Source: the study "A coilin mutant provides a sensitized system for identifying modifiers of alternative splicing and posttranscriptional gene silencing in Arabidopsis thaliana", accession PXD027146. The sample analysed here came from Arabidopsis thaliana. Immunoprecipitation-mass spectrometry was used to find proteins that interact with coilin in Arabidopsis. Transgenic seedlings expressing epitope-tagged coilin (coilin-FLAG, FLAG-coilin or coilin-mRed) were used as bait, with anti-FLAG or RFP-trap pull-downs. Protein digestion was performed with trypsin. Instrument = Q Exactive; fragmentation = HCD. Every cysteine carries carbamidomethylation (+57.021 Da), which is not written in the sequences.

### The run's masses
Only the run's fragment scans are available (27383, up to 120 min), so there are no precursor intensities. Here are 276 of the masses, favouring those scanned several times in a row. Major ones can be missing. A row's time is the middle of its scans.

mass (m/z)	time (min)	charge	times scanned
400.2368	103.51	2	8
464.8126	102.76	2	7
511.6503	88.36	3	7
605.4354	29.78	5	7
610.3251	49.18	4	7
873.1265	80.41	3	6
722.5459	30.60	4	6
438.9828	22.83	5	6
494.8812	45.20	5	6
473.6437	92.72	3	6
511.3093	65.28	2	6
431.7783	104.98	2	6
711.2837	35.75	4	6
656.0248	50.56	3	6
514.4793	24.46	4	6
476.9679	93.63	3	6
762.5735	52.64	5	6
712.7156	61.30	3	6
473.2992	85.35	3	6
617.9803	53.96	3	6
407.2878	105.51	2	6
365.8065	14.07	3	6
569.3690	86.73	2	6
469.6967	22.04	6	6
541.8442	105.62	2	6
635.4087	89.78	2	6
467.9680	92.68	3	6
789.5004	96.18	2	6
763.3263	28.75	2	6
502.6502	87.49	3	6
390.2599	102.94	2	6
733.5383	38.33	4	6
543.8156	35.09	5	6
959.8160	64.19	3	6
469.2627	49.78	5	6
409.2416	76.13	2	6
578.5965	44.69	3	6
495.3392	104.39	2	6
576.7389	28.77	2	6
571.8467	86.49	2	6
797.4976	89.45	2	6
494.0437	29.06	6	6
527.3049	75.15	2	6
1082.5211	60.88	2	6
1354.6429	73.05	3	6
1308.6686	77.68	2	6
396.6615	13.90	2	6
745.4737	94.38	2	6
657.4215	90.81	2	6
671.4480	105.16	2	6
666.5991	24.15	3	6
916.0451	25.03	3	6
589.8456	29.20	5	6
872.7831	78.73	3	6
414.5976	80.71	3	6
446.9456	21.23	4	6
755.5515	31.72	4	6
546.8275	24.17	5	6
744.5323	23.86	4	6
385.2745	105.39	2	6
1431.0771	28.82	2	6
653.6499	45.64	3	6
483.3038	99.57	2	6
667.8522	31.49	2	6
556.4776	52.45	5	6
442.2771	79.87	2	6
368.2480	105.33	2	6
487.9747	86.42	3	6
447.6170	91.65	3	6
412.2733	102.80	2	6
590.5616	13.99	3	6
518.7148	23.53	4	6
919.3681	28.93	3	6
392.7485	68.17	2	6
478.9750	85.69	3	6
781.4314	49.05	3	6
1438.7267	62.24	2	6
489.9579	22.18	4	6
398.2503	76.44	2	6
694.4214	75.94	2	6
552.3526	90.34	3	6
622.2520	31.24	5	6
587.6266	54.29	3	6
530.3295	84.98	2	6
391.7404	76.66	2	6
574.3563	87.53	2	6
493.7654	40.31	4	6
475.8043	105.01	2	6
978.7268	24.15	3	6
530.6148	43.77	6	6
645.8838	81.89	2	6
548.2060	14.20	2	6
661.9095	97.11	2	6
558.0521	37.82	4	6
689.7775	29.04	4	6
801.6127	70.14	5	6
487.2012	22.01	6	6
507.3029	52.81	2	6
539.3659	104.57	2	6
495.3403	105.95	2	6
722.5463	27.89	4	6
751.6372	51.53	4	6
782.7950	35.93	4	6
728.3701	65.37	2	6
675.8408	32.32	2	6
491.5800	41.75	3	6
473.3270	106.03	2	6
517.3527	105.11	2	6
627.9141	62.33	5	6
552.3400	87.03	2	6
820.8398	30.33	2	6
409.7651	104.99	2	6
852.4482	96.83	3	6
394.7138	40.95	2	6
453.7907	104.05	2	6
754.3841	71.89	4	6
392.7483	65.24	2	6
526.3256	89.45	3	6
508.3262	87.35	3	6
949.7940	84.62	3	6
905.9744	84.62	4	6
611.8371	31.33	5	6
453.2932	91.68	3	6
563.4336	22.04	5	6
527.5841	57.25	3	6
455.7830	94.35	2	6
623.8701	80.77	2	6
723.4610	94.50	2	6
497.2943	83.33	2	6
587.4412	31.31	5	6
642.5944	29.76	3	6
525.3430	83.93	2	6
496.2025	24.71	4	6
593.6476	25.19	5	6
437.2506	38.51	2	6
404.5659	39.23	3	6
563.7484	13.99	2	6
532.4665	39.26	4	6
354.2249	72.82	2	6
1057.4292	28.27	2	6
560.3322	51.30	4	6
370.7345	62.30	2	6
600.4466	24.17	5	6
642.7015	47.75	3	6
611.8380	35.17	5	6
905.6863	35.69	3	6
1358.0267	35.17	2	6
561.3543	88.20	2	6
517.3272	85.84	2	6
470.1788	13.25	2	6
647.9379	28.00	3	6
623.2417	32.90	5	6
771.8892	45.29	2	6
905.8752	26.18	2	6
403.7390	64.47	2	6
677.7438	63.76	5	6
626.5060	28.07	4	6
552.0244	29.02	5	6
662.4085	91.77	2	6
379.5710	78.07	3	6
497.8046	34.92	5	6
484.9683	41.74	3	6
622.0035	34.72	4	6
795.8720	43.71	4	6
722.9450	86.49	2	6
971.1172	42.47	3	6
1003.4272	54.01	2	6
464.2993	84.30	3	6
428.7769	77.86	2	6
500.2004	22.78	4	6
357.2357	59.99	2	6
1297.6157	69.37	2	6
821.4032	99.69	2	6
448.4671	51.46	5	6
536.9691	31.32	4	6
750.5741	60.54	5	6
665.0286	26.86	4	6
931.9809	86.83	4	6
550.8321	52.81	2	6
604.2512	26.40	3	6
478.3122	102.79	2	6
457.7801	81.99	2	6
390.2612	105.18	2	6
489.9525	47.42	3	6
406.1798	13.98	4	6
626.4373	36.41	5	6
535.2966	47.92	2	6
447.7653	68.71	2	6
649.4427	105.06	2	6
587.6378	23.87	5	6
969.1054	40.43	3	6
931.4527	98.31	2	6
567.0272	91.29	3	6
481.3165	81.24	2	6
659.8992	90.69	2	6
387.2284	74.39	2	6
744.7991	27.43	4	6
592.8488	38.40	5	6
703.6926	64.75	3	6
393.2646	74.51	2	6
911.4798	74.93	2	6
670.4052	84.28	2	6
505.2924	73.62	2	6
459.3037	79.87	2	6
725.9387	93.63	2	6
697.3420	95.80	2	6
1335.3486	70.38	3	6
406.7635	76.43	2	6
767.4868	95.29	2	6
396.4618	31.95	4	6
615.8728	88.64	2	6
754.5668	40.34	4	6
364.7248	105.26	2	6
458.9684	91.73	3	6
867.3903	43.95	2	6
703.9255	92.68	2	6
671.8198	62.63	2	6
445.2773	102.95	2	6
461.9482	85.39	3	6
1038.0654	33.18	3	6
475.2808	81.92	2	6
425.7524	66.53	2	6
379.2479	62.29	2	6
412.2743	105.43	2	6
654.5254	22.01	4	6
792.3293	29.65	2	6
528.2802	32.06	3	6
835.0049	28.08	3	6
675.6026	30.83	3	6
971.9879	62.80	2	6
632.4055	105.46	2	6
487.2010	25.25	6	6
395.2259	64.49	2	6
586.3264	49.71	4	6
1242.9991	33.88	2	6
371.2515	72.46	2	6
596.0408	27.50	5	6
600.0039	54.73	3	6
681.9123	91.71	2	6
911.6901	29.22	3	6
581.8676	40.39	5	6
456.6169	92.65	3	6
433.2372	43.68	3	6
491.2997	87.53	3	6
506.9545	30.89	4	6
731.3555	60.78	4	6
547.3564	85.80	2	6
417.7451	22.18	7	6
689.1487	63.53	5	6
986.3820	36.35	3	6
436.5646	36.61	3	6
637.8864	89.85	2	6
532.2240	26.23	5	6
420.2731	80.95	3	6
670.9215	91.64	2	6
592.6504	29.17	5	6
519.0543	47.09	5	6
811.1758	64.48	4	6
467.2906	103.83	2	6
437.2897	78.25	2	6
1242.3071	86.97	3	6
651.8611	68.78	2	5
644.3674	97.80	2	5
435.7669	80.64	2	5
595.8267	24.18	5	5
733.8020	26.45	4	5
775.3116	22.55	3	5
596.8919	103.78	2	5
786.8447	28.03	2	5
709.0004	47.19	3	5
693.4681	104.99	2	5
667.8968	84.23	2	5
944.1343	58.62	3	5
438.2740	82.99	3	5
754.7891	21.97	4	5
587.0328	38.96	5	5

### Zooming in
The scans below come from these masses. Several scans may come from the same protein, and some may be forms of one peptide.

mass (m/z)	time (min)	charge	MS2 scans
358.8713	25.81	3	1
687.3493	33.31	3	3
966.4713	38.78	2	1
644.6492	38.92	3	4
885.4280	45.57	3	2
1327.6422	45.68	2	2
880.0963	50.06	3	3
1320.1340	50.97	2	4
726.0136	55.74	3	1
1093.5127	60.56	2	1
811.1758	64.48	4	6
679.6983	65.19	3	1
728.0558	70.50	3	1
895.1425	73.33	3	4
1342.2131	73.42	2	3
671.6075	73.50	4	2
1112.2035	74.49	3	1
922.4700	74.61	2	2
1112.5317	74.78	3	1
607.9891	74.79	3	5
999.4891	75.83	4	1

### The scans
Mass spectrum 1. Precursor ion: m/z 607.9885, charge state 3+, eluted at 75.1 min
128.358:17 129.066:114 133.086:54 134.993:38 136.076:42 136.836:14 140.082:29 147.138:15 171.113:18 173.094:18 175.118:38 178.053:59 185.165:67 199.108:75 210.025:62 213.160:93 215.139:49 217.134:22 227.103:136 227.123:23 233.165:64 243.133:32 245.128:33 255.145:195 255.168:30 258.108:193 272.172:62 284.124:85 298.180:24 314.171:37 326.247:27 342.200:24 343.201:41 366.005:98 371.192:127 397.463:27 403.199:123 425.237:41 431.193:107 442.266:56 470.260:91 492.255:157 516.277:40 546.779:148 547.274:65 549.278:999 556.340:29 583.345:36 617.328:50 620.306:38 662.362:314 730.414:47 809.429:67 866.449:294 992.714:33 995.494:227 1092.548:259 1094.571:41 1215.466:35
Call: GAELVLFPEGFIGGYPR
Reliability: 0.99
From: Nitrilase 1 (NIT1, P32961)
Explained peaks:
- 129.066: b2
- 136.076: Y immonium
- 171.113: internal IG
- 175.118: y1
- 185.165: internal LV-CO
- 199.108: internal PE-CO
- 213.160: internal LV
- 215.139: internal EL-CO
- 217.134: internal FP-CO
- 227.103: internal PE
- 243.133: internal EL
- 245.128: internal FP
- 255.145: y2-NH3
- 258.108: b3
- 272.172: y2
- 284.124: internal PEG
- 314.171: internal AEL
- 342.200: internal ELV
- 371.192: b4
- 431.193: internal FPEG
- 442.266: a5
- 470.260: b5
- 492.255: y4
- 546.779: y10²⁺
- 549.278: y5
- 583.345: b6
- 620.306: y11²⁺
- 662.362: y6
- 730.414: b7
- 809.429: y7
- 866.449: y8
- 995.494: y9
- 1092.548: y10

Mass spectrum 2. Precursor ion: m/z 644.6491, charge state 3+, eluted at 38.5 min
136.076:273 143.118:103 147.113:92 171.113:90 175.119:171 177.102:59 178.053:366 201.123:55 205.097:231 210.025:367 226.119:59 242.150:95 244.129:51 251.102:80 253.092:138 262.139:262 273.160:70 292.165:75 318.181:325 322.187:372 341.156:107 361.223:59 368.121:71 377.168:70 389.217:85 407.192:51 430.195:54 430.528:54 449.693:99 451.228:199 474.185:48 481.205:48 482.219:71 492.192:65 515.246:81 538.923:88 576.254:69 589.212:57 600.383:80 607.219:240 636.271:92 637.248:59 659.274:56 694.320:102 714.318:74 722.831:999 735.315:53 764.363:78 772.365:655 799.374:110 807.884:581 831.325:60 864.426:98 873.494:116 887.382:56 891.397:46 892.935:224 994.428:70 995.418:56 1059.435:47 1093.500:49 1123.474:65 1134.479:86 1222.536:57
Call: FGLAVGVHNEEGRDEFR
Reliability: 0.99
From: Nitrilase 1 (NIT1, P32961) (or a close relative)
Explained peaks:
- 143.118: internal GL-CO
- 171.113: internal GL
- 175.119: y1
- 177.102: a2
- 205.097: b2
- 226.119: y3²⁺
- 242.150: internal GLA
- 318.181: b3
- 322.187: y2
- 361.223: a4
- 389.217: b4
- 451.228: y3
- 538.923: y14³⁺
- 576.254: y9²⁺
- 636.271: y10-NH3²⁺
- 694.320: y11²⁺
- 714.318: y12-NH3²⁺
- 722.831: y12²⁺
- 772.365: y13²⁺
- 799.374: y14-NH3²⁺
- 807.884: y14²⁺
- 864.426: y15²⁺
- 891.397: y7-NH3
- 892.935: y16²⁺
- 1134.479: y9-NH3

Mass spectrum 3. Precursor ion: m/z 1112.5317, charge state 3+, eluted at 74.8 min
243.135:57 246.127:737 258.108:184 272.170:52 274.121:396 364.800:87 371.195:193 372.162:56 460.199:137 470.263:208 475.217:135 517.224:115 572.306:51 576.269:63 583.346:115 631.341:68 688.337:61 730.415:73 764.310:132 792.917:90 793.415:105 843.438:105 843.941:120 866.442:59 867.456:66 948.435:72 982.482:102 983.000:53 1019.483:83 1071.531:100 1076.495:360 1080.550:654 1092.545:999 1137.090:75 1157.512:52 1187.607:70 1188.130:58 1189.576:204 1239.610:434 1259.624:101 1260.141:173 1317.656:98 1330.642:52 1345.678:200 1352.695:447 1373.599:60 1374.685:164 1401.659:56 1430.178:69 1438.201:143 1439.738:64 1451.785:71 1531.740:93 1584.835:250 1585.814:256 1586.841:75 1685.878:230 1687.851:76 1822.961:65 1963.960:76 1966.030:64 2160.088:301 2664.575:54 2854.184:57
Call: CIWGQGDGSTIPVYDTPIGKLGAAICWENR via the M+1 peak
Reliability: 0.50
Competing matches: CIWGQGDGSTIPVYDTPIGKIGAAICWENR via the M+1 peak (0.50)
The I/L forms fit the peaks equally well.
From: Nitrilase 1 (NIT1, P32961) (or a close relative)
Explained peaks, taking the likeliest candidate:
- 246.127: a2
- 274.121: b2
- 460.199: b3
- 475.217: internal PVYD
- 517.224: b4
- 576.269: internal PVYDT
- 764.310: y5
- 792.917: y14²⁺
- 793.415: y14²⁺+i
- 843.438: y15²⁺
- 843.941: y15²⁺+i
- 948.435: y7
- 982.482: y17²⁺
- 1019.483: y8
- 1071.531: y19-H2O²⁺
- 1076.495: y9
- 1080.550: y19²⁺
- 1137.090: y20²⁺
- 1157.512: b11-H2O
- 1187.607: y21²⁺
- 1189.576: y10
- 1259.624: y23²⁺
- 1317.656: y11
- 1345.678: y25²⁺
- 1374.685: y12
- 1438.201: y27²⁺
- 1584.835: y14
- 1685.878: y15
- 1963.960: y17
- 2160.088: y19

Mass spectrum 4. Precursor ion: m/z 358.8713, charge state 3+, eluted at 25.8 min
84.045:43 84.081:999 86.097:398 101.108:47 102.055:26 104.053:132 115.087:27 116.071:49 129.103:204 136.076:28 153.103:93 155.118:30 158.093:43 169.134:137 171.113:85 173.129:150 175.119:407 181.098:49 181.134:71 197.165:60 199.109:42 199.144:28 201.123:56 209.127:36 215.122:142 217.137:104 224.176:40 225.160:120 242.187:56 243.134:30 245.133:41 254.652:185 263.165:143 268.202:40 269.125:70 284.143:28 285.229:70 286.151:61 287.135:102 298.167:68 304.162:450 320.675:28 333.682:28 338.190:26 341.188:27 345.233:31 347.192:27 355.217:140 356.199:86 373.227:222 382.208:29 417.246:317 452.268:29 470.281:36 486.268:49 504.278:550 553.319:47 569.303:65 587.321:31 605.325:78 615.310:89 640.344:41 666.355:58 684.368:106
Call: KLMPTSLER
Reliability: 0.99
From: Nitrilase 1 (NIT1, P32961) (or a close relative)
Explained peaks:
- 84.045: E-H2O immonium
- 84.081: K-NH3 immonium
- 86.097: L/I immonium
- 101.108: a1
- 102.055: E immonium
- 104.053: M immonium
- 158.093: y1-NH3
- 171.113: internal PT-CO
- 173.129: internal SL-CO
- 175.119: y1
- 181.098: internal PT-H2O
- 199.109: internal PT
- 201.123: internal SL
- 209.127: y3²⁺
- 217.137: internal LM-CO
- 224.176: b2-H2O
- 225.160: b2-NH3
- 242.187: b2
- 243.134: internal LE
- 245.133: internal LM
- 286.151: y2-H2O
- 287.135: y2-NH3
- 304.162: y2
- 320.675: b6-H2O²⁺
- 345.233: a3
- 355.217: b3-H2O
- 356.199: b3-NH3
- 373.227: b3
- 417.246: y3
- 452.268: b4-H2O
- 470.281: b4
- 486.268: y4-H2O
- 504.278: y4
- 553.319: b5-H2O
- 587.321: y5-H2O
- 605.325: y5
- 640.344: b6-H2O
- 684.368: y6-H2O

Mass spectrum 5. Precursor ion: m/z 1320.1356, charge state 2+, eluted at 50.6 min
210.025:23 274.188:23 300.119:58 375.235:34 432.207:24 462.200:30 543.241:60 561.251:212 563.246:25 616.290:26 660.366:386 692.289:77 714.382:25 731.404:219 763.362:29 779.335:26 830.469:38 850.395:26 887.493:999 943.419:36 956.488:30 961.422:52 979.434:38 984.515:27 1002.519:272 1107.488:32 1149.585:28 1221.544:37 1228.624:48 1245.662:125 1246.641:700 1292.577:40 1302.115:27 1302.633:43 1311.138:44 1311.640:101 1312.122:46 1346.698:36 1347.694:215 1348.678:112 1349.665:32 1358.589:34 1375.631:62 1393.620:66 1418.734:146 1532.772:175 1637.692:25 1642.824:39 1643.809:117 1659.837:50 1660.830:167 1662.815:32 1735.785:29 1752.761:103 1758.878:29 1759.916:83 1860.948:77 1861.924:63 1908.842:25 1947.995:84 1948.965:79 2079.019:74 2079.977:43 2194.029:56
Call: no confident match

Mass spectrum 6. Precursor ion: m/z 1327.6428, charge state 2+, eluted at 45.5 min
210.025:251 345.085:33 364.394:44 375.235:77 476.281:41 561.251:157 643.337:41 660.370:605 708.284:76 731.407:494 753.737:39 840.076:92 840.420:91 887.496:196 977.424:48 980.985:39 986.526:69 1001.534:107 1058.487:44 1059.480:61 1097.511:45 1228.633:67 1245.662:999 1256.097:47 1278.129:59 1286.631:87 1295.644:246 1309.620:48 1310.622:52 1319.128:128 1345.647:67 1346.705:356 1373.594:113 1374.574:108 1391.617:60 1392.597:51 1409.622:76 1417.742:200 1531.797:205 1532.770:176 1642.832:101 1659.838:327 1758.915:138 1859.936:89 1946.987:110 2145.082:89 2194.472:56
Call: [+42.0106]-SSTKDM[+15.9949]STVQNATPFNGVAPSTTVR
Reliability: 0.99
From: Nitrilase 1 (NIT1, P32961)
Explained peaks:
- 375.235: y3
- 476.281: y4
- 561.251: b5
- 643.337: y6-NH3
- 660.370: y6
- 708.284: b6
- 731.407: y7
- 887.496: y9
- 977.424: b9-H2O
- 1001.534: y10
- 1228.633: y12-NH3
- 1245.662: y12
- 1295.644: precursor-CH4SO²⁺
- 1319.128: precursor-NH3²⁺
- 1346.705: y13
- 1391.617: b13-H2O
- 1392.597: b13-NH3
- 1409.622: b13
- 1417.742: y14
- 1531.797: y15
- 1642.832: y16-NH3
- 1659.838: y16
- 1758.915: y17
- 1859.936: y18
- 1946.987: y19

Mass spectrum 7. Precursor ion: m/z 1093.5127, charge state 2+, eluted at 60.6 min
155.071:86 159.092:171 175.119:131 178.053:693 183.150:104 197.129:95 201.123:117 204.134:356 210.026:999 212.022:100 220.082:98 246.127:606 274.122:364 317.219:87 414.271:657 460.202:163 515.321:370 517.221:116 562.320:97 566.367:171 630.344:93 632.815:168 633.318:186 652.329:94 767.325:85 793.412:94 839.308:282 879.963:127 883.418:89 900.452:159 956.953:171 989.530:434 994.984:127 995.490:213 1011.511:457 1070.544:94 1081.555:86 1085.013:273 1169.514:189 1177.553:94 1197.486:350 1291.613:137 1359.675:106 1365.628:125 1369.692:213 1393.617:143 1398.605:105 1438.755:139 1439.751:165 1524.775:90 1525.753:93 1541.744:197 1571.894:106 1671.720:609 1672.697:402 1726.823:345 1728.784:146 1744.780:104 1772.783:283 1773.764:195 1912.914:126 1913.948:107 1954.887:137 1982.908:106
Call: CIWGQGDGSTIPVYDTPIGK + a sodium ion in place of a proton (+21.982 Da) (site open)
Reliability: 0.90
From: Nitrilase 1 (NIT1, P32961) (or a close relative)
Explained peaks:
- 159.092: W immonium
- 197.129: internal PV
- 204.134: y2
- 246.127: a2
- 274.122: b2
- 317.219: y3
- 414.271: y4
- 460.202: b3
- 515.321: y5
- 517.221: b4
- 630.344: y6
- 793.412: y7
- 839.308: b7
- 956.953: y18²⁺
- 989.530: y9
- 1085.013: precursor-NH3²⁺
- 1197.486: b11
- 1365.628: a13
- 1393.617: b13
- 1541.744: y15
- 1671.720: b15
- 1726.823: y17
- 1772.783: b16
- 1912.914: y18
- 1954.887: a18
- 1982.908: b18

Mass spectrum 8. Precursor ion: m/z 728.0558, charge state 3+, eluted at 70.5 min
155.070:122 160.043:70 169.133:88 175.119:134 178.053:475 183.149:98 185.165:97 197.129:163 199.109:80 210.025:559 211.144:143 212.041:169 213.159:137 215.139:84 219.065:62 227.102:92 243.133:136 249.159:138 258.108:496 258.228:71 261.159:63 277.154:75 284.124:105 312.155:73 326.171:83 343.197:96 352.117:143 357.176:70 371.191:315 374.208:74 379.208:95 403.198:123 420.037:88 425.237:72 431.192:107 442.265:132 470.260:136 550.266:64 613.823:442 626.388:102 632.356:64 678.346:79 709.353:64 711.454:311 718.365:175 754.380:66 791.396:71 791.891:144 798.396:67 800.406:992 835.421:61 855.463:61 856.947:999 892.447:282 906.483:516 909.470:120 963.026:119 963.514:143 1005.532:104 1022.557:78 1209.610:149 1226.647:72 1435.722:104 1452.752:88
Relative to scan 1, the neutral mass is about 360.20 Da heavier. Shared peaks include scan 1's b3, b4, b5 and y1. Shifted by that mass, divided by the ion's charge: that scan's y5 to 909.470 (y8 here), y6 to 1022.557 (y9 here), y8 to 1226.647 (y11 here), y11²⁺ to 800.406 (y14²⁺ here).
Call: GAELVLFPEGFIGGYPRGFR
Reliability: 0.99
From: Nitrilase 1 (NIT1, P32961)
Explained peaks:
- 175.119: y1
- 185.165: internal LV-CO
- 199.109: internal PE-CO
- 213.159: internal LV
- 215.139: internal EL-CO
- 227.102: internal PE
- 243.133: internal EL
- 258.108: b3
- 261.159: internal LF
- 284.124: internal PEG
- 343.197: a4
- 371.191: b4
- 379.208: y3
- 431.192: internal FPEG
- 442.265: a5
- 470.260: b5
- 613.823: y11²⁺
- 632.356: y5
- 678.346: y12²⁺
- 718.365: y13-NH3²⁺
- 791.396: y14-H2O²⁺
- 791.891: y14-NH3²⁺
- 800.406: y14²⁺
- 835.421: y7-NH3
- 856.947: y15²⁺
- 892.447: y8-NH3
- 906.483: y16²⁺
- 909.470: y8
- 963.026: y17²⁺
- 1005.532: y9-NH3
- 1022.557: y9
- 1209.610: y11-NH3
- 1226.647: y11
- 1435.722: y13-NH3

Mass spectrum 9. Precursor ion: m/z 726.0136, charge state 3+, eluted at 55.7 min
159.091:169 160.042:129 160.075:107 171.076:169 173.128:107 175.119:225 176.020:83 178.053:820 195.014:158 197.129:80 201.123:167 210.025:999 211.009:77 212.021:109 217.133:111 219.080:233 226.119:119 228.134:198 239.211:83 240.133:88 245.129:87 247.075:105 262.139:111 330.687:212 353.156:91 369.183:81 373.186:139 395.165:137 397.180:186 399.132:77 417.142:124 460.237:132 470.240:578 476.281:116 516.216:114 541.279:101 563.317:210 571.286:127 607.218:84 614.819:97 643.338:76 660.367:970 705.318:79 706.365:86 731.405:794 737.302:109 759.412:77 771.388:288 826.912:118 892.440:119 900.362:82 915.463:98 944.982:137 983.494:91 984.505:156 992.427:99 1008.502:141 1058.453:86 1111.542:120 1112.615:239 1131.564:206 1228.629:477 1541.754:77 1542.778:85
Call: DMSTVQNATPFN[-17.0265]GVAPSTTVR
Reliability: 0.40
From: Nitrilase 1 (NIT1, P32961), if the peptide is right
Explained peaks:
- 175.119: y1
- 219.080: a2
- 228.134: internal GVA
- 247.075: b2
- 330.687: y6²⁺
- 417.142: b4-H2O
- 476.281: y4
- 516.216: b5-H2O
- 563.317: y5
- 614.819: y12²⁺
- 643.338: y6-NH3
- 660.367: y6
- 731.405: y7
- 984.505: y10
- 1228.629: y12

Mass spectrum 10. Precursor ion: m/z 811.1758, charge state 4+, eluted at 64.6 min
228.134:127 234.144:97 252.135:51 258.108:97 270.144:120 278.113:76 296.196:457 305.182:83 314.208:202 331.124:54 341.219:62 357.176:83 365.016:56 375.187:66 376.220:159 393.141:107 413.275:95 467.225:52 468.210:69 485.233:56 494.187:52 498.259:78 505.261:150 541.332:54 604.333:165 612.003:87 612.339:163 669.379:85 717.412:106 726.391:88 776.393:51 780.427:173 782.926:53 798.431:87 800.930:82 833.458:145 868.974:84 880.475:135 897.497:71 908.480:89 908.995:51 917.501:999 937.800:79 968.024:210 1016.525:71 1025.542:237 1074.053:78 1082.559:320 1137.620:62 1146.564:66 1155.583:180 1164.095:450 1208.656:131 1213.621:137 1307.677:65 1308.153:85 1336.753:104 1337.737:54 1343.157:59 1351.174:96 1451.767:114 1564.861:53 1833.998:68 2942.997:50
Call: VTIVQSSTVYNDTPATIDKAEKYIVEAASK
Reliability: 0.99
From: Nitrilase 1 (NIT1, P32961)
Explained peaks:
- 228.134: internal VQ
- 234.144: y2
- 252.135: internal TPA-H2O
- 270.144: internal TPA
- 278.113: internal YN
- 296.196: b3-H2O
- 305.182: y3
- 314.208: b3
- 331.124: internal NDT
- 341.219: internal IVQ
- 375.187: internal SSTV
- 376.220: y4
- 393.141: internal YND
- 413.275: b4
- 494.187: internal YNDT
- 498.259: internal PATID
- 505.261: y5
- 541.332: b5
- 604.333: y6
- 612.003: y17³⁺
- 612.339: y17³⁺+i
- 717.412: y7
- 726.391: y13²⁺
- 776.393: y21³⁺
- 782.926: y14²⁺
- 798.431: b8-H2O
- 833.458: y15²⁺
- 868.974: y16²⁺
- 880.475: y8
- 897.497: b9-H2O
- 908.480: y17-H2O²⁺
- 908.995: y17-NH3²⁺
- 917.501: y17²⁺
- 968.024: y18²⁺
- 1016.525: y19-H2O²⁺
- 1025.542: y19²⁺
- 1074.053: y20-NH3²⁺
- 1082.559: y20²⁺
- 1137.620: y10
- 1155.583: y21-NH3²⁺
- 1164.095: y21²⁺
- 1208.656: y11
- 1213.621: y22²⁺
- 1307.677: y24²⁺
- 1336.753: y12
- 1351.174: y25²⁺
- 1451.767: y13
- 1564.861: y14
- 1833.998: y17

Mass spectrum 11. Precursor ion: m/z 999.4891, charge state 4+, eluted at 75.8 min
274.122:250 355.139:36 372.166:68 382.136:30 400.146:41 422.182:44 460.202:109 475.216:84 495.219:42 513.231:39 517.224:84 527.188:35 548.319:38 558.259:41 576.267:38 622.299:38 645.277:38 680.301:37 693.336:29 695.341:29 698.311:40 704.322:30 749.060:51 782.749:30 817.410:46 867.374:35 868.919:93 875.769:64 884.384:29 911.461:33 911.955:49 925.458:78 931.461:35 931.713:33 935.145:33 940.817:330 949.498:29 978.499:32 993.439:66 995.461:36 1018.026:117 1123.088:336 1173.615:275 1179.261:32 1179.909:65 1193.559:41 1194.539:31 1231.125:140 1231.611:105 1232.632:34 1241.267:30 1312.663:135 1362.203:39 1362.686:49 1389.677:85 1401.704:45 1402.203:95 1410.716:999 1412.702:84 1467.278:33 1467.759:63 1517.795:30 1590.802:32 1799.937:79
Call: CIWGQGDGSTIPVYDTPIGKLGAAICWENRMPLYR
Reliability: 0.50
Competing matches: CIWGQGDGSTIPVYDTPIGKIGAAICWENRMPLYR (0.50)
The I/L forms fit the peaks equally well.
From: Nitrilase 1 (NIT1, P32961) (or a close relative)
Explained peaks, taking the likeliest candidate:
- 274.122: b2
- 372.166: internal WGQ
- 460.202: b3
- 475.216: internal PVYD
- 517.224: b4
- 548.319: y4
- 576.267: internal PVYDT
- 645.277: b5
- 704.322: y10-NH3²⁺
- 749.060: y19³⁺
- 782.749: y20³⁺
- 868.919: y14²⁺
- 925.458: y15²⁺
- 940.817: y24³⁺
- 949.498: y7
- 978.499: y25³⁺
- 1018.026: y17²⁺
- 1123.088: y19²⁺
- 1173.615: y20²⁺
- 1179.261: y32³⁺
- 1231.125: y21²⁺
- 1241.267: y33³⁺
- 1312.663: y22²⁺
- 1362.203: y23²⁺
- 1401.704: y24-H2O²⁺
- 1402.203: y24-NH3²⁺
- 1410.716: y24²⁺
- 1467.278: y25²⁺
- 1517.795: y26²⁺

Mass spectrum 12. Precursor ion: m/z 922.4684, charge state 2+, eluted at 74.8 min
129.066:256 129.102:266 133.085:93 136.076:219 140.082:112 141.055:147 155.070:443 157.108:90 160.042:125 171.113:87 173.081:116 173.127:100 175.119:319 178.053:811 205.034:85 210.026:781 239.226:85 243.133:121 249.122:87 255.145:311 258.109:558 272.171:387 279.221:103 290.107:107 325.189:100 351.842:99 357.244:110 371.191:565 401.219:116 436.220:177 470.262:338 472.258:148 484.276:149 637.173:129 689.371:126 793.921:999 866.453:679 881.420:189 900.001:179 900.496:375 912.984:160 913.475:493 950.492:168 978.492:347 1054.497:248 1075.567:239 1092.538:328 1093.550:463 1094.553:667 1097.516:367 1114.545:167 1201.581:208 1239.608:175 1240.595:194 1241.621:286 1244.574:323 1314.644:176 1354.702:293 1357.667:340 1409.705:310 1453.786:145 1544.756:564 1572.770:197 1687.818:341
Call: not identified

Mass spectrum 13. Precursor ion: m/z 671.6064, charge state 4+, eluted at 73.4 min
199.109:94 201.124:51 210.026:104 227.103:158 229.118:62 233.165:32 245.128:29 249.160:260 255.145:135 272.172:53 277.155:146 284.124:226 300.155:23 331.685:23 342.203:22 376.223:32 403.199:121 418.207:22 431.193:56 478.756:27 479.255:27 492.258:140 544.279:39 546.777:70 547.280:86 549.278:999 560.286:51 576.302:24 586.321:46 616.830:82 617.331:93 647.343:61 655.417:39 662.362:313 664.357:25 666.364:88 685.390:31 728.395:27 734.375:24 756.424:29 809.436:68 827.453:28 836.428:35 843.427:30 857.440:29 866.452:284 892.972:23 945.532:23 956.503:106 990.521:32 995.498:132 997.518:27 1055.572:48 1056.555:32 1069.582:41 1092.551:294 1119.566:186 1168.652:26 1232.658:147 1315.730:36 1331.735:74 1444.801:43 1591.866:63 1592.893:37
Relative to scan 1, this peptide measures about 861.45 Da heavier. Shared peaks include that scan's y4, y5, y6, y7, y8, y9, y10 and y10²⁺. Moved by the same mass: scan 1's b2 to 990.521 (b10 here), b3 to 1119.566 (b11 here), b4 to 1232.658 (b12 here), b5 to 1331.735 (b13 here), b6 to 1444.801 (b14 here).
Call: YIVEAASKGAELVLFPEGFIGGYPR
Reliability: 0.99
From: Nitrilase 1 (NIT1, P32961)
Explained peaks:
- 199.109: internal PE-CO
- 201.124: internal VE-CO
- 227.103: internal PE
- 229.118: internal VE
- 245.128: internal FP
- 249.160: a2
- 255.145: y2-NH3
- 272.172: y2
- 277.155: b2
- 284.124: internal PEG
- 300.155: internal VEA
- 331.685: y6²⁺
- 342.203: internal IVE
- 376.223: b3
- 418.207: y3-NH3
- 431.193: internal FPEG
- 492.258: y4
- 544.279: internal PEGFI
- 546.777: y10²⁺
- 547.280: y10²⁺+i
- 549.278: y5
- 560.286: b11²⁺
- 576.302: b5
- 616.830: b12²⁺
- 617.331: b12²⁺+i
- 647.343: b6
- 662.362: y6
- 666.364: b13²⁺
- 734.375: b7
- 809.436: y7
- 866.452: y8
- 990.521: b10
- 995.498: y9
- 1092.551: y10
- 1119.566: b11
- 1232.658: b12
- 1331.735: b13
- 1444.801: b14
- 1591.866: b15

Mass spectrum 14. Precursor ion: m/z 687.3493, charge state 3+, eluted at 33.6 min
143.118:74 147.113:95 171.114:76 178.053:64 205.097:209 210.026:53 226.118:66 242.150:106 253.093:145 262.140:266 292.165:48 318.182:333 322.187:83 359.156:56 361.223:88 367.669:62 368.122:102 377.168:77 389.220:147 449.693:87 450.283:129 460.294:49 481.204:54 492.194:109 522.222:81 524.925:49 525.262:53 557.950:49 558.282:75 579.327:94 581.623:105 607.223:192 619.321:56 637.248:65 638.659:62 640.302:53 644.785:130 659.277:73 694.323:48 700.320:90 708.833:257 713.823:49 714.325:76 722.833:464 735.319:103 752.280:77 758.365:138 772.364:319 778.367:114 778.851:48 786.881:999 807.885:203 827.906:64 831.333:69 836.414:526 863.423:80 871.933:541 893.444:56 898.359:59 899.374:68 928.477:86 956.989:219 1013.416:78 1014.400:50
Compared with scan 2, the neutral mass is about 128.10 Da heavier. Recurring here: scan 2's b2, b3 and b4. Moved by the same mass, divided by the ion's charge: scan 2's y2 to 450.283 (y3 here), y3 to 579.327 (y4 here), y9²⁺ to 640.302 (y10²⁺ here), y11²⁺ to 758.365 (y12²⁺ here), y12²⁺ to 786.881 (y13²⁺ here).
Call: FGLAVGVHNEEGRDEFRK
Reliability: 0.99
From: Nitrilase 1 (NIT1, P32961)
Explained peaks:
- 143.118: internal GL-CO
- 147.113: y1
- 171.114: internal GL
- 205.097: b2
- 242.150: internal GLA
- 318.182: b3
- 361.223: a4
- 389.220: b4
- 450.283: y3
- 579.327: y4
- 581.623: y15³⁺
- 619.321: y16³⁺
- 640.302: y10²⁺
- 700.320: y11-NH3²⁺
- 708.833: y11²⁺
- 758.365: y12²⁺
- 778.367: y13-NH3²⁺
- 786.881: y13²⁺
- 827.906: y14-NH3²⁺
- 836.414: y14²⁺
- 863.423: y15-NH3²⁺
- 871.933: y15²⁺
- 928.477: y16²⁺
- 956.989: y17²⁺

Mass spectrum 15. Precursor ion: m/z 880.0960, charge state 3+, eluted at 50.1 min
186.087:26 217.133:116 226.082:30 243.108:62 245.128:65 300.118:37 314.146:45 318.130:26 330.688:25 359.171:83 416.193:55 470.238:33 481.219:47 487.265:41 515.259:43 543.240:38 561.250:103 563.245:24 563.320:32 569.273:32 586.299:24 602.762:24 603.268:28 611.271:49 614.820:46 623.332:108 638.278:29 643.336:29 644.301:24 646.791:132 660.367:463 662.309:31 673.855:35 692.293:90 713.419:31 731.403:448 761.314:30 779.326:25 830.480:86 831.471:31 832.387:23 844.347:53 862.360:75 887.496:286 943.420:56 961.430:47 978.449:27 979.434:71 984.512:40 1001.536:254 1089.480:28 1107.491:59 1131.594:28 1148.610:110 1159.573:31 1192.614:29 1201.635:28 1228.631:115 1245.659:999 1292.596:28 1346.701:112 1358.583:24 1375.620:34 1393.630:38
Against scan 6, this peptide measures about 16.00 Da lighter. Shared peaks include that scan's b5, y6, y7, y9, y10, y12 and y13. Shifted by that mass: scan 6's b6 to 692.293, b13 to 1393.630.
Call: [+42.0106]-SSTKDMSTVQNATPFNGVAPSTTVR
Reliability: 0.99
From: Nitrilase 1 (NIT1, P32961)
Explained peaks:
- 186.087: internal NA
- 217.133: internal PF-CO
- 243.108: internal QN
- 245.128: internal PF
- 300.118: b3-H2O
- 314.146: internal QNA
- 318.130: b3
- 330.688: y6²⁺
- 359.171: internal PFN
- 416.193: internal PFNG
- 481.219: b9-H2O²⁺
- 515.259: internal PFNGV
- 543.240: b5-H2O
- 561.250: b5
- 563.320: y5
- 586.299: internal PFNGVA
- 602.762: b11-NH3²⁺
- 603.268: b11-NH3²⁺+i
- 611.271: b11²⁺
- 614.820: y12-NH3²⁺
- 623.332: y12²⁺
- 638.278: b12-NH3²⁺
- 643.336: y6-NH3
- 646.791: b12²⁺
- 660.367: y6
- 673.855: y13²⁺
- 692.293: b6
- 731.403: y7
- 761.314: b7-H2O
- 779.326: b7
- 830.480: y8
- 862.360: b8-H2O
- 887.496: y9
- 961.430: b9-H2O
- 979.434: b9
- 984.512: y10-NH3
- 1001.536: y10
- 1089.480: b10-H2O
- 1107.491: b10
- 1131.594: y11-NH3
- 1148.610: y11
- 1228.631: y12-NH3
- 1245.659: y12
- 1292.596: b12
- 1346.701: y13
- 1375.620: b13-H2O
- 1393.630: b13

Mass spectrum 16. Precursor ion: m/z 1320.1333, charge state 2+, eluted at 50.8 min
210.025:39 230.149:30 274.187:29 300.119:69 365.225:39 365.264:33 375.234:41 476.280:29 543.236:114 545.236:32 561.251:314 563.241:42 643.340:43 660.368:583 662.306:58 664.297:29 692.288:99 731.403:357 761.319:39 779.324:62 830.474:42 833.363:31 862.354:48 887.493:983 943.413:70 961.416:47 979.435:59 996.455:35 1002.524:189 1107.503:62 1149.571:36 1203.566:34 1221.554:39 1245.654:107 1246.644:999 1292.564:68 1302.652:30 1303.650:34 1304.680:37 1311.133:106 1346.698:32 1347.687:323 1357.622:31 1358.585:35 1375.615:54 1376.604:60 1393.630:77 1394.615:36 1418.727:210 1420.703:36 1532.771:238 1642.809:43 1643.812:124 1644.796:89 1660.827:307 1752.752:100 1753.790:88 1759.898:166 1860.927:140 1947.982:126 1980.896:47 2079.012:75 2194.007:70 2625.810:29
Call: not identified

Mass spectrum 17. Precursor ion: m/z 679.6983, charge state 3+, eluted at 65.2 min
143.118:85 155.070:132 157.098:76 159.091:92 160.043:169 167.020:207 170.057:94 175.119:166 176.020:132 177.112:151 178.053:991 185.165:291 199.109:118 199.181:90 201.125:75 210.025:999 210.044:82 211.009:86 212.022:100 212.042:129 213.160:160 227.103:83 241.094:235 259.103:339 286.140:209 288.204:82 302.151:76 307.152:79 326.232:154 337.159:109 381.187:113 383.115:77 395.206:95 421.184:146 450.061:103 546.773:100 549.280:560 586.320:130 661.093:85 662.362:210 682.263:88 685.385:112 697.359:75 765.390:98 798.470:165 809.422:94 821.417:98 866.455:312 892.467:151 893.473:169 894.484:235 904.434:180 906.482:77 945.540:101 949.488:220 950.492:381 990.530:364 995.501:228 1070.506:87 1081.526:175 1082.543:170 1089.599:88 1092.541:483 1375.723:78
Compared with scan 1, this peptide measures about 215.13 Da heavier. Recurring here: scan 1's y1, y5, y6, y7, y8, y9, y10 and y10²⁺. Moved by the same mass: that scan's b4 to 586.320 (b6 here), b5 to 685.385 (b7 here), b6 to 798.470 (b8 here), b7 to 945.540 (b9 here).
Call: SKGAELVLFPEGFIGGYPR
Reliability: 0.99
From: Nitrilase 1 (NIT1, P32961)
Explained peaks:
- 175.119: y1
- 199.109: b2-NH3
- 546.773: y10²⁺
- 549.280: y5
- 586.320: b6
- 662.362: y6
- 685.385: b7
- 798.470: b8
- 809.422: y7
- 866.455: y8
- 945.540: b9
- 995.501: y9
- 1092.541: y10
- 1375.723: b13

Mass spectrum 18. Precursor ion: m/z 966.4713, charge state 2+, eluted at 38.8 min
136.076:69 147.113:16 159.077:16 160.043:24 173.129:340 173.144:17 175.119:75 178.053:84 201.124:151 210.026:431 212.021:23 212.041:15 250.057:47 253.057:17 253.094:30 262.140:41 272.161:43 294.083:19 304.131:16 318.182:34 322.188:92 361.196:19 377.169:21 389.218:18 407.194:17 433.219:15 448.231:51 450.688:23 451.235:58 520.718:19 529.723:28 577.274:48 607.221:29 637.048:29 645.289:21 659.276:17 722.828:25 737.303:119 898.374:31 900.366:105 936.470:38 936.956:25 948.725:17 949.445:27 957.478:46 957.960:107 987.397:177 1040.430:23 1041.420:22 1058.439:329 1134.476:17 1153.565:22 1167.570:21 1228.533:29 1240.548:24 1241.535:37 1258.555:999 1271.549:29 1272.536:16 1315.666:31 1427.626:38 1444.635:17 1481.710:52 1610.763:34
The same neutral mass as scan 2, in a different charge state and at about the same time. The peaks in common include that scan's b3, b4, y1, y2, y3 and y12²⁺.
Call: FGLAVGVHNEEGRDEFR
Reliability: 0.90
From: Nitrilase 1 (NIT1, P32961) (or a close relative)
Explained peaks:
- 175.119: y1
- 318.182: b3
- 322.188: y2
- 389.218: b4
- 433.219: y3-H2O
- 451.235: y3
- 722.828: y12²⁺
- 957.478: precursor-H2O²⁺
- 957.960: precursor-NH3²⁺
- 1134.476: y9-NH3
- 1153.565: b11
- 1271.549: y10-NH3
- 1427.626: y12-NH3
- 1444.635: y12
- 1481.710: b14
- 1610.763: b15

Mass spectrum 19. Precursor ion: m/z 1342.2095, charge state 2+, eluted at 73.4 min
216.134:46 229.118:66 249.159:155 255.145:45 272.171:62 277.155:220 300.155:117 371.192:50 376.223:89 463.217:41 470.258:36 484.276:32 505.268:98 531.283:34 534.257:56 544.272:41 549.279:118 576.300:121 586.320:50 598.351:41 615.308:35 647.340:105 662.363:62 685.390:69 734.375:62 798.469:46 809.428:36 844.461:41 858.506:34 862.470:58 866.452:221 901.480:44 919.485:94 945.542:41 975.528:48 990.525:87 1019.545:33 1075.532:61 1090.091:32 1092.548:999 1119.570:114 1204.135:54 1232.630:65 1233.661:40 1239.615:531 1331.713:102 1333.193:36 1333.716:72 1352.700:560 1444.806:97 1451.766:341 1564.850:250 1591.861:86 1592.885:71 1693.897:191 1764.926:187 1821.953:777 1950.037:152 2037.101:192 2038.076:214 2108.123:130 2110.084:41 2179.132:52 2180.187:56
Same neutral mass as scan 13, at another charge and at about the same time. Recurring here: scan 13's b14, b15, y2, y5, y6, y7, y8 and y10.
Call: YIVEAASKGAELVLFPEGFIGGYPR
Reliability: 0.99
From: Nitrilase 1 (NIT1, P32961)
Explained peaks:
- 216.134: internal SK
- 229.118: internal VE
- 249.159: a2
- 255.145: y2-NH3
- 272.171: y2
- 277.155: b2
- 300.155: internal VEA
- 371.192: internal VEAA
- 376.223: b3
- 505.268: b4
- 549.279: y5
- 576.300: b5
- 647.340: b6
- 662.363: y6
- 734.375: b7
- 809.428: y7
- 844.461: b8-H2O
- 862.470: b8
- 866.452: y8
- 901.480: b9-H2O
- 919.485: b9
- 975.528: y18²⁺
- 990.525: b10
- 1075.532: y10-NH3
- 1090.091: y21²⁺
- 1092.548: y10
- 1119.570: b11
- 1204.135: y23²⁺
- 1239.615: y11
- 1331.713: b13
- 1333.193: precursor-H2O²⁺
- 1352.700: y12
- 1444.806: b14
- 1451.766: y13
- 1564.850: y14
- 1591.861: b15
- 1693.897: y15
- 1764.926: y16
- 1821.953: y17
- 1950.037: y18
- 2037.101: y19
- 2108.123: y20
- 2179.132: y21

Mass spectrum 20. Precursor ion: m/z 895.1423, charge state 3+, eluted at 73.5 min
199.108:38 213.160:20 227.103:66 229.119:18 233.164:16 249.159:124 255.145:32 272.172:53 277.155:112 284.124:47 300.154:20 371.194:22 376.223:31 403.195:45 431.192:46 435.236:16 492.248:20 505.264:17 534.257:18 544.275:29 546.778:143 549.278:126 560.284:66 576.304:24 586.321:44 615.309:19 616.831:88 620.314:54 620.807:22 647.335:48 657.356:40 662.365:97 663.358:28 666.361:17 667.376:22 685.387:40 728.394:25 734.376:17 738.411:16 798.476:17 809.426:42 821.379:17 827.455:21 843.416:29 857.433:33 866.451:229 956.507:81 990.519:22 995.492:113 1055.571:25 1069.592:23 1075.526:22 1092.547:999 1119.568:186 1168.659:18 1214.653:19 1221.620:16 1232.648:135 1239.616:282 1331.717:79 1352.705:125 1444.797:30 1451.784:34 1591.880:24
Same neutral mass as scan 19, in a different charge state and at about the same time. Recurring here: scan 19's y5, y6, y7, y8, y10, y11, y12 and y13.
Call: YIVEAASKGAELVLFPEGFIGGYPR
Reliability: 0.99
From: Nitrilase 1 (NIT1, P32961)
Explained peaks:
- 199.108: internal PE-CO
- 213.160: internal IV
- 227.103: internal PE
- 229.119: internal VE
- 249.159: a2
- 255.145: y2-NH3
- 272.172: y2
- 277.155: b2
- 284.124: internal PEG
- 300.154: internal VEA
- 371.194: internal VEAA
- 376.223: b3
- 431.192: internal FPEG
- 435.236: y3
- 492.248: y4
- 505.264: b4
- 544.275: internal PEGFI
- 546.778: y10²⁺
- 549.278: y5
- 560.284: b11²⁺
- 576.304: b5
- 616.831: b12²⁺
- 620.314: y11²⁺
- 647.335: b6
- 657.356: b13-H2O²⁺
- 662.365: y6
- 666.361: b13²⁺
- 734.376: b7
- 809.426: y7
- 866.451: y8
- 990.519: b10
- 995.492: y9
- 1075.526: y10-NH3
- 1092.547: y10
- 1119.568: b11
- 1214.653: b12-H2O
- 1221.620: y11-H2O
- 1232.648: b12
- 1239.616: y11
- 1331.717: b13
- 1352.705: y12
- 1444.797: b14
- 1451.784: y13
- 1591.880: b15

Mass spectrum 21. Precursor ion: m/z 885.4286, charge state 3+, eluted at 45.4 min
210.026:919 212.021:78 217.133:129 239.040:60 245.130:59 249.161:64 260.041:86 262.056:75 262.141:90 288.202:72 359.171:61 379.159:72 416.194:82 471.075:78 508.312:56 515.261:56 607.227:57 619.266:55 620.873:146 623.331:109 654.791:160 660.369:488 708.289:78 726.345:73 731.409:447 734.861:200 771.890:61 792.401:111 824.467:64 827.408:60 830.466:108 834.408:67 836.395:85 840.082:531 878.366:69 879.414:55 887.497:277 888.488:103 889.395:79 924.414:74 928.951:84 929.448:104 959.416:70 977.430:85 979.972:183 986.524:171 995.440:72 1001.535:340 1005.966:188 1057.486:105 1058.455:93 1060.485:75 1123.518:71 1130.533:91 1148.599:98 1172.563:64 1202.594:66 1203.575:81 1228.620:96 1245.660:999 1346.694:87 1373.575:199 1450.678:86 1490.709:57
The same neutral mass as scan 6, in a different charge state and at about the same time. The peaks in common include that scan's b6, y6, y7, y9, y10, y12 and y13.
Call: [+42.0106]-SSTKDM[+15.9949]STVQNATPFNGVAPSTTVR
Reliability: 0.90
From: Nitrilase 1 (NIT1, P32961)
Explained peaks:
- 359.171: internal PFN
- 416.194: internal PFNG
- 515.261: internal PFNGV
- 619.266: b11²⁺
- 623.331: y12²⁺
- 654.791: b12²⁺
- 660.369: y6
- 708.289: b6
- 731.409: y7
- 830.466: y8
- 878.366: b8-H2O
- 879.414: precursor-H2O³⁺
- 887.497: y9
- 977.430: b9-H2O
- 995.440: b9
- 1001.535: y10
- 1148.599: y11
- 1228.620: y12-NH3
- 1245.660: y12
- 1346.694: y13

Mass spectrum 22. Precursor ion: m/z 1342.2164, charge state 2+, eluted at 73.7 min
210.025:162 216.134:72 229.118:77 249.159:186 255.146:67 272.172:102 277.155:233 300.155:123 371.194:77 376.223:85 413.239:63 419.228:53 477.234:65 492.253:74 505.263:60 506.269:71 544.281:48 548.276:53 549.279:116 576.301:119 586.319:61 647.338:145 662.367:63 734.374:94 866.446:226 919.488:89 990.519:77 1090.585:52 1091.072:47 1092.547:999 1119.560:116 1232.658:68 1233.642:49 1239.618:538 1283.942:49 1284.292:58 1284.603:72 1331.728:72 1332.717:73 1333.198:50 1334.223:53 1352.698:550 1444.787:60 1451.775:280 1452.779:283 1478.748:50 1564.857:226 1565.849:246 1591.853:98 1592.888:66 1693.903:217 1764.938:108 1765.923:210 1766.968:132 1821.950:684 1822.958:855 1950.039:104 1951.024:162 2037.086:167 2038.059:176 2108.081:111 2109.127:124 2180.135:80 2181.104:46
Same neutral mass as scan 20, in a different charge state and at about the same time. Shared peaks include that scan's y4, y5, y6, y8, y10, y11, y12 and y13.
Call: YIVEAASKGAELVLFPEGFIGGYPR
Reliability: 0.99
From: Nitrilase 1 (NIT1, P32961)
Explained peaks:
- 216.134: internal SK
- 229.118: internal VE
- 249.159: a2
- 255.146: y2-NH3
- 272.172: y2
- 277.155: b2
- 300.155: internal VEA
- 371.194: internal VEAA
- 376.223: b3
- 413.239: internal IVEA
- 492.253: y4
- 505.263: b4
- 544.281: internal PEGFI
- 549.279: y5
- 576.301: b5
- 647.338: b6
- 662.367: y6
- 734.374: b7
- 866.446: y8
- 919.488: b9
- 990.519: b10
- 1092.547: y10
- 1119.560: b11
- 1232.658: b12
- 1239.618: y11
- 1331.728: b13
- 1333.198: precursor-H2O²⁺
- 1352.698: y12
- 1444.787: b14
- 1451.775: y13
- 1452.779: y13+i
- 1564.857: y14
- 1565.849: y14+i
- 1591.853: b15
- 1693.903: y15
- 1764.938: y16
- 1821.950: y17
- 1822.958: y17+i
- 1950.039: y18
- 2037.086: y19
- 2108.081: y20

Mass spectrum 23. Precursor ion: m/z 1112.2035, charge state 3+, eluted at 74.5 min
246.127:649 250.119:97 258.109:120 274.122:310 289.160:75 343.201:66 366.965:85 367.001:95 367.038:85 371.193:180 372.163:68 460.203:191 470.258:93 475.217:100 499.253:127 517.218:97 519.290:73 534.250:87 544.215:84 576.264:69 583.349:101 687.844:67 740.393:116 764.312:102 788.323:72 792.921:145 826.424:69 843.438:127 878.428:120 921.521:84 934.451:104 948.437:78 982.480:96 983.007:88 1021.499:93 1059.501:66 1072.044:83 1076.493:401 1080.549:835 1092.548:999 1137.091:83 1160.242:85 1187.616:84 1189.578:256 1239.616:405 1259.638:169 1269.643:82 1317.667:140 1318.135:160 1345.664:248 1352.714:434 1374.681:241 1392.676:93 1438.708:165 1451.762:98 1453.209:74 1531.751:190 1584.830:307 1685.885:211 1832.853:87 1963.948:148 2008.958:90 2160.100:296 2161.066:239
Call: CIWGQGDGSTIPVYDTPIGKLGAAICWENR
Reliability: 0.50
Competing matches: CIWGQGDGSTIPVYDTPIGKIGAAICWENR (0.50)
The I/L forms fit the peaks equally well.
From: Nitrilase 1 (NIT1, P32961) (or a close relative)
Explained peaks, taking the likeliest candidate:
- 246.127: a2
- 274.122: b2
- 289.160: y2
- 372.163: internal WGQ
- 460.203: b3
- 475.217: internal PVYD
- 517.218: b4
- 576.264: internal PVYDT
- 687.844: y12²⁺
- 764.312: y5
- 792.921: y14²⁺
- 843.438: y15²⁺
- 948.437: y7
- 982.480: y17²⁺
- 1072.044: y19-NH3²⁺
- 1076.493: y9
- 1080.549: y19²⁺
- 1137.091: y20²⁺
- 1187.616: y21²⁺
- 1189.578: y10
- 1259.638: y23²⁺
- 1317.667: y11
- 1345.664: y25²⁺
- 1374.681: y12
- 1584.830: y14
- 1685.885: y15
- 1963.948: y17
- 2160.100: y19

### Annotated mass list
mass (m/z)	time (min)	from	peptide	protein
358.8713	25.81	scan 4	KLMPTSLER	NIT1 (or a close relative)
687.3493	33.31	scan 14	FGLAVGVHNEEGRDEFRK	NIT1
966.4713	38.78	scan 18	FGLAVGVHNEEGRDEFR	NIT1 (or a close relative)
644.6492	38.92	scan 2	FGLAVGVHNEEGRDEFR	NIT1 (or a close relative)
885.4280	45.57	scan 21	[+42.0106]-SSTKDM[+15.9949]STVQNATPFNGVAPSTTVR	NIT1
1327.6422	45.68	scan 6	[+42.0106]-SSTKDM[+15.9949]STVQNATPFNGVAPSTTVR	NIT1
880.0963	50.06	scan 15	[+42.0106]-SSTKDMSTVQNATPFNGVAPSTTVR	NIT1
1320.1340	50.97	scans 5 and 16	unassigned	-
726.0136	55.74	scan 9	DMSTVQNATPFN[-17.0265]GVAPSTTVR (only a guess)	NIT1, if the peptide is right
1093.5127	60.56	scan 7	CIWGQGDGSTIPVYDTPIGK plus a sodium ion in place of a proton (+21.982 Da), site not determined	NIT1 (or a close relative)
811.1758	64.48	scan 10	VTIVQSSTVYNDTPATIDKAEKYIVEAASK	NIT1
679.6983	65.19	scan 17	SKGAELVLFPEGFIGGYPR	NIT1
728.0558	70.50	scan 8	GAELVLFPEGFIGGYPRGFR	NIT1
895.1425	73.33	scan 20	YIVEAASKGAELVLFPEGFIGGYPR	NIT1
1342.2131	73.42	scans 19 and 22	YIVEAASKGAELVLFPEGFIGGYPR	NIT1
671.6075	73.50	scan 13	YIVEAASKGAELVLFPEGFIGGYPR	NIT1
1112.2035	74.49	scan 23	CIWGQGDGSTIPVYDTPIGKLGAAICWENR (I or L uncertain)	NIT1 (or a close relative)
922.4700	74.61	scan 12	unassigned	-
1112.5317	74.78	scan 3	CIWGQGDGSTIPVYDTPIGKLGAAICWENR via the M+1 peak (I or L uncertain)	NIT1 (or a close relative)
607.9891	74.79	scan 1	GAELVLFPEGFIGGYPR	NIT1
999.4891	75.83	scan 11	CIWGQGDGSTIPVYDTPIGKLGAAICWENRMPLYR (I or L uncertain)	NIT1 (or a close relative)

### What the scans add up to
- Scans 1, 2, 3, 4, 6, 7, 8, 10, 11, 13, 14, 15, 17, 18, 19, 20, 21, 22 and 23: 12 peptides of Nitrilase 1 (NIT1, P32961). These scans cover residues 2-94 and 152-195 of its 346 residues. 5 of the peptides could also come from a close relative. Scan 9 may belong here too.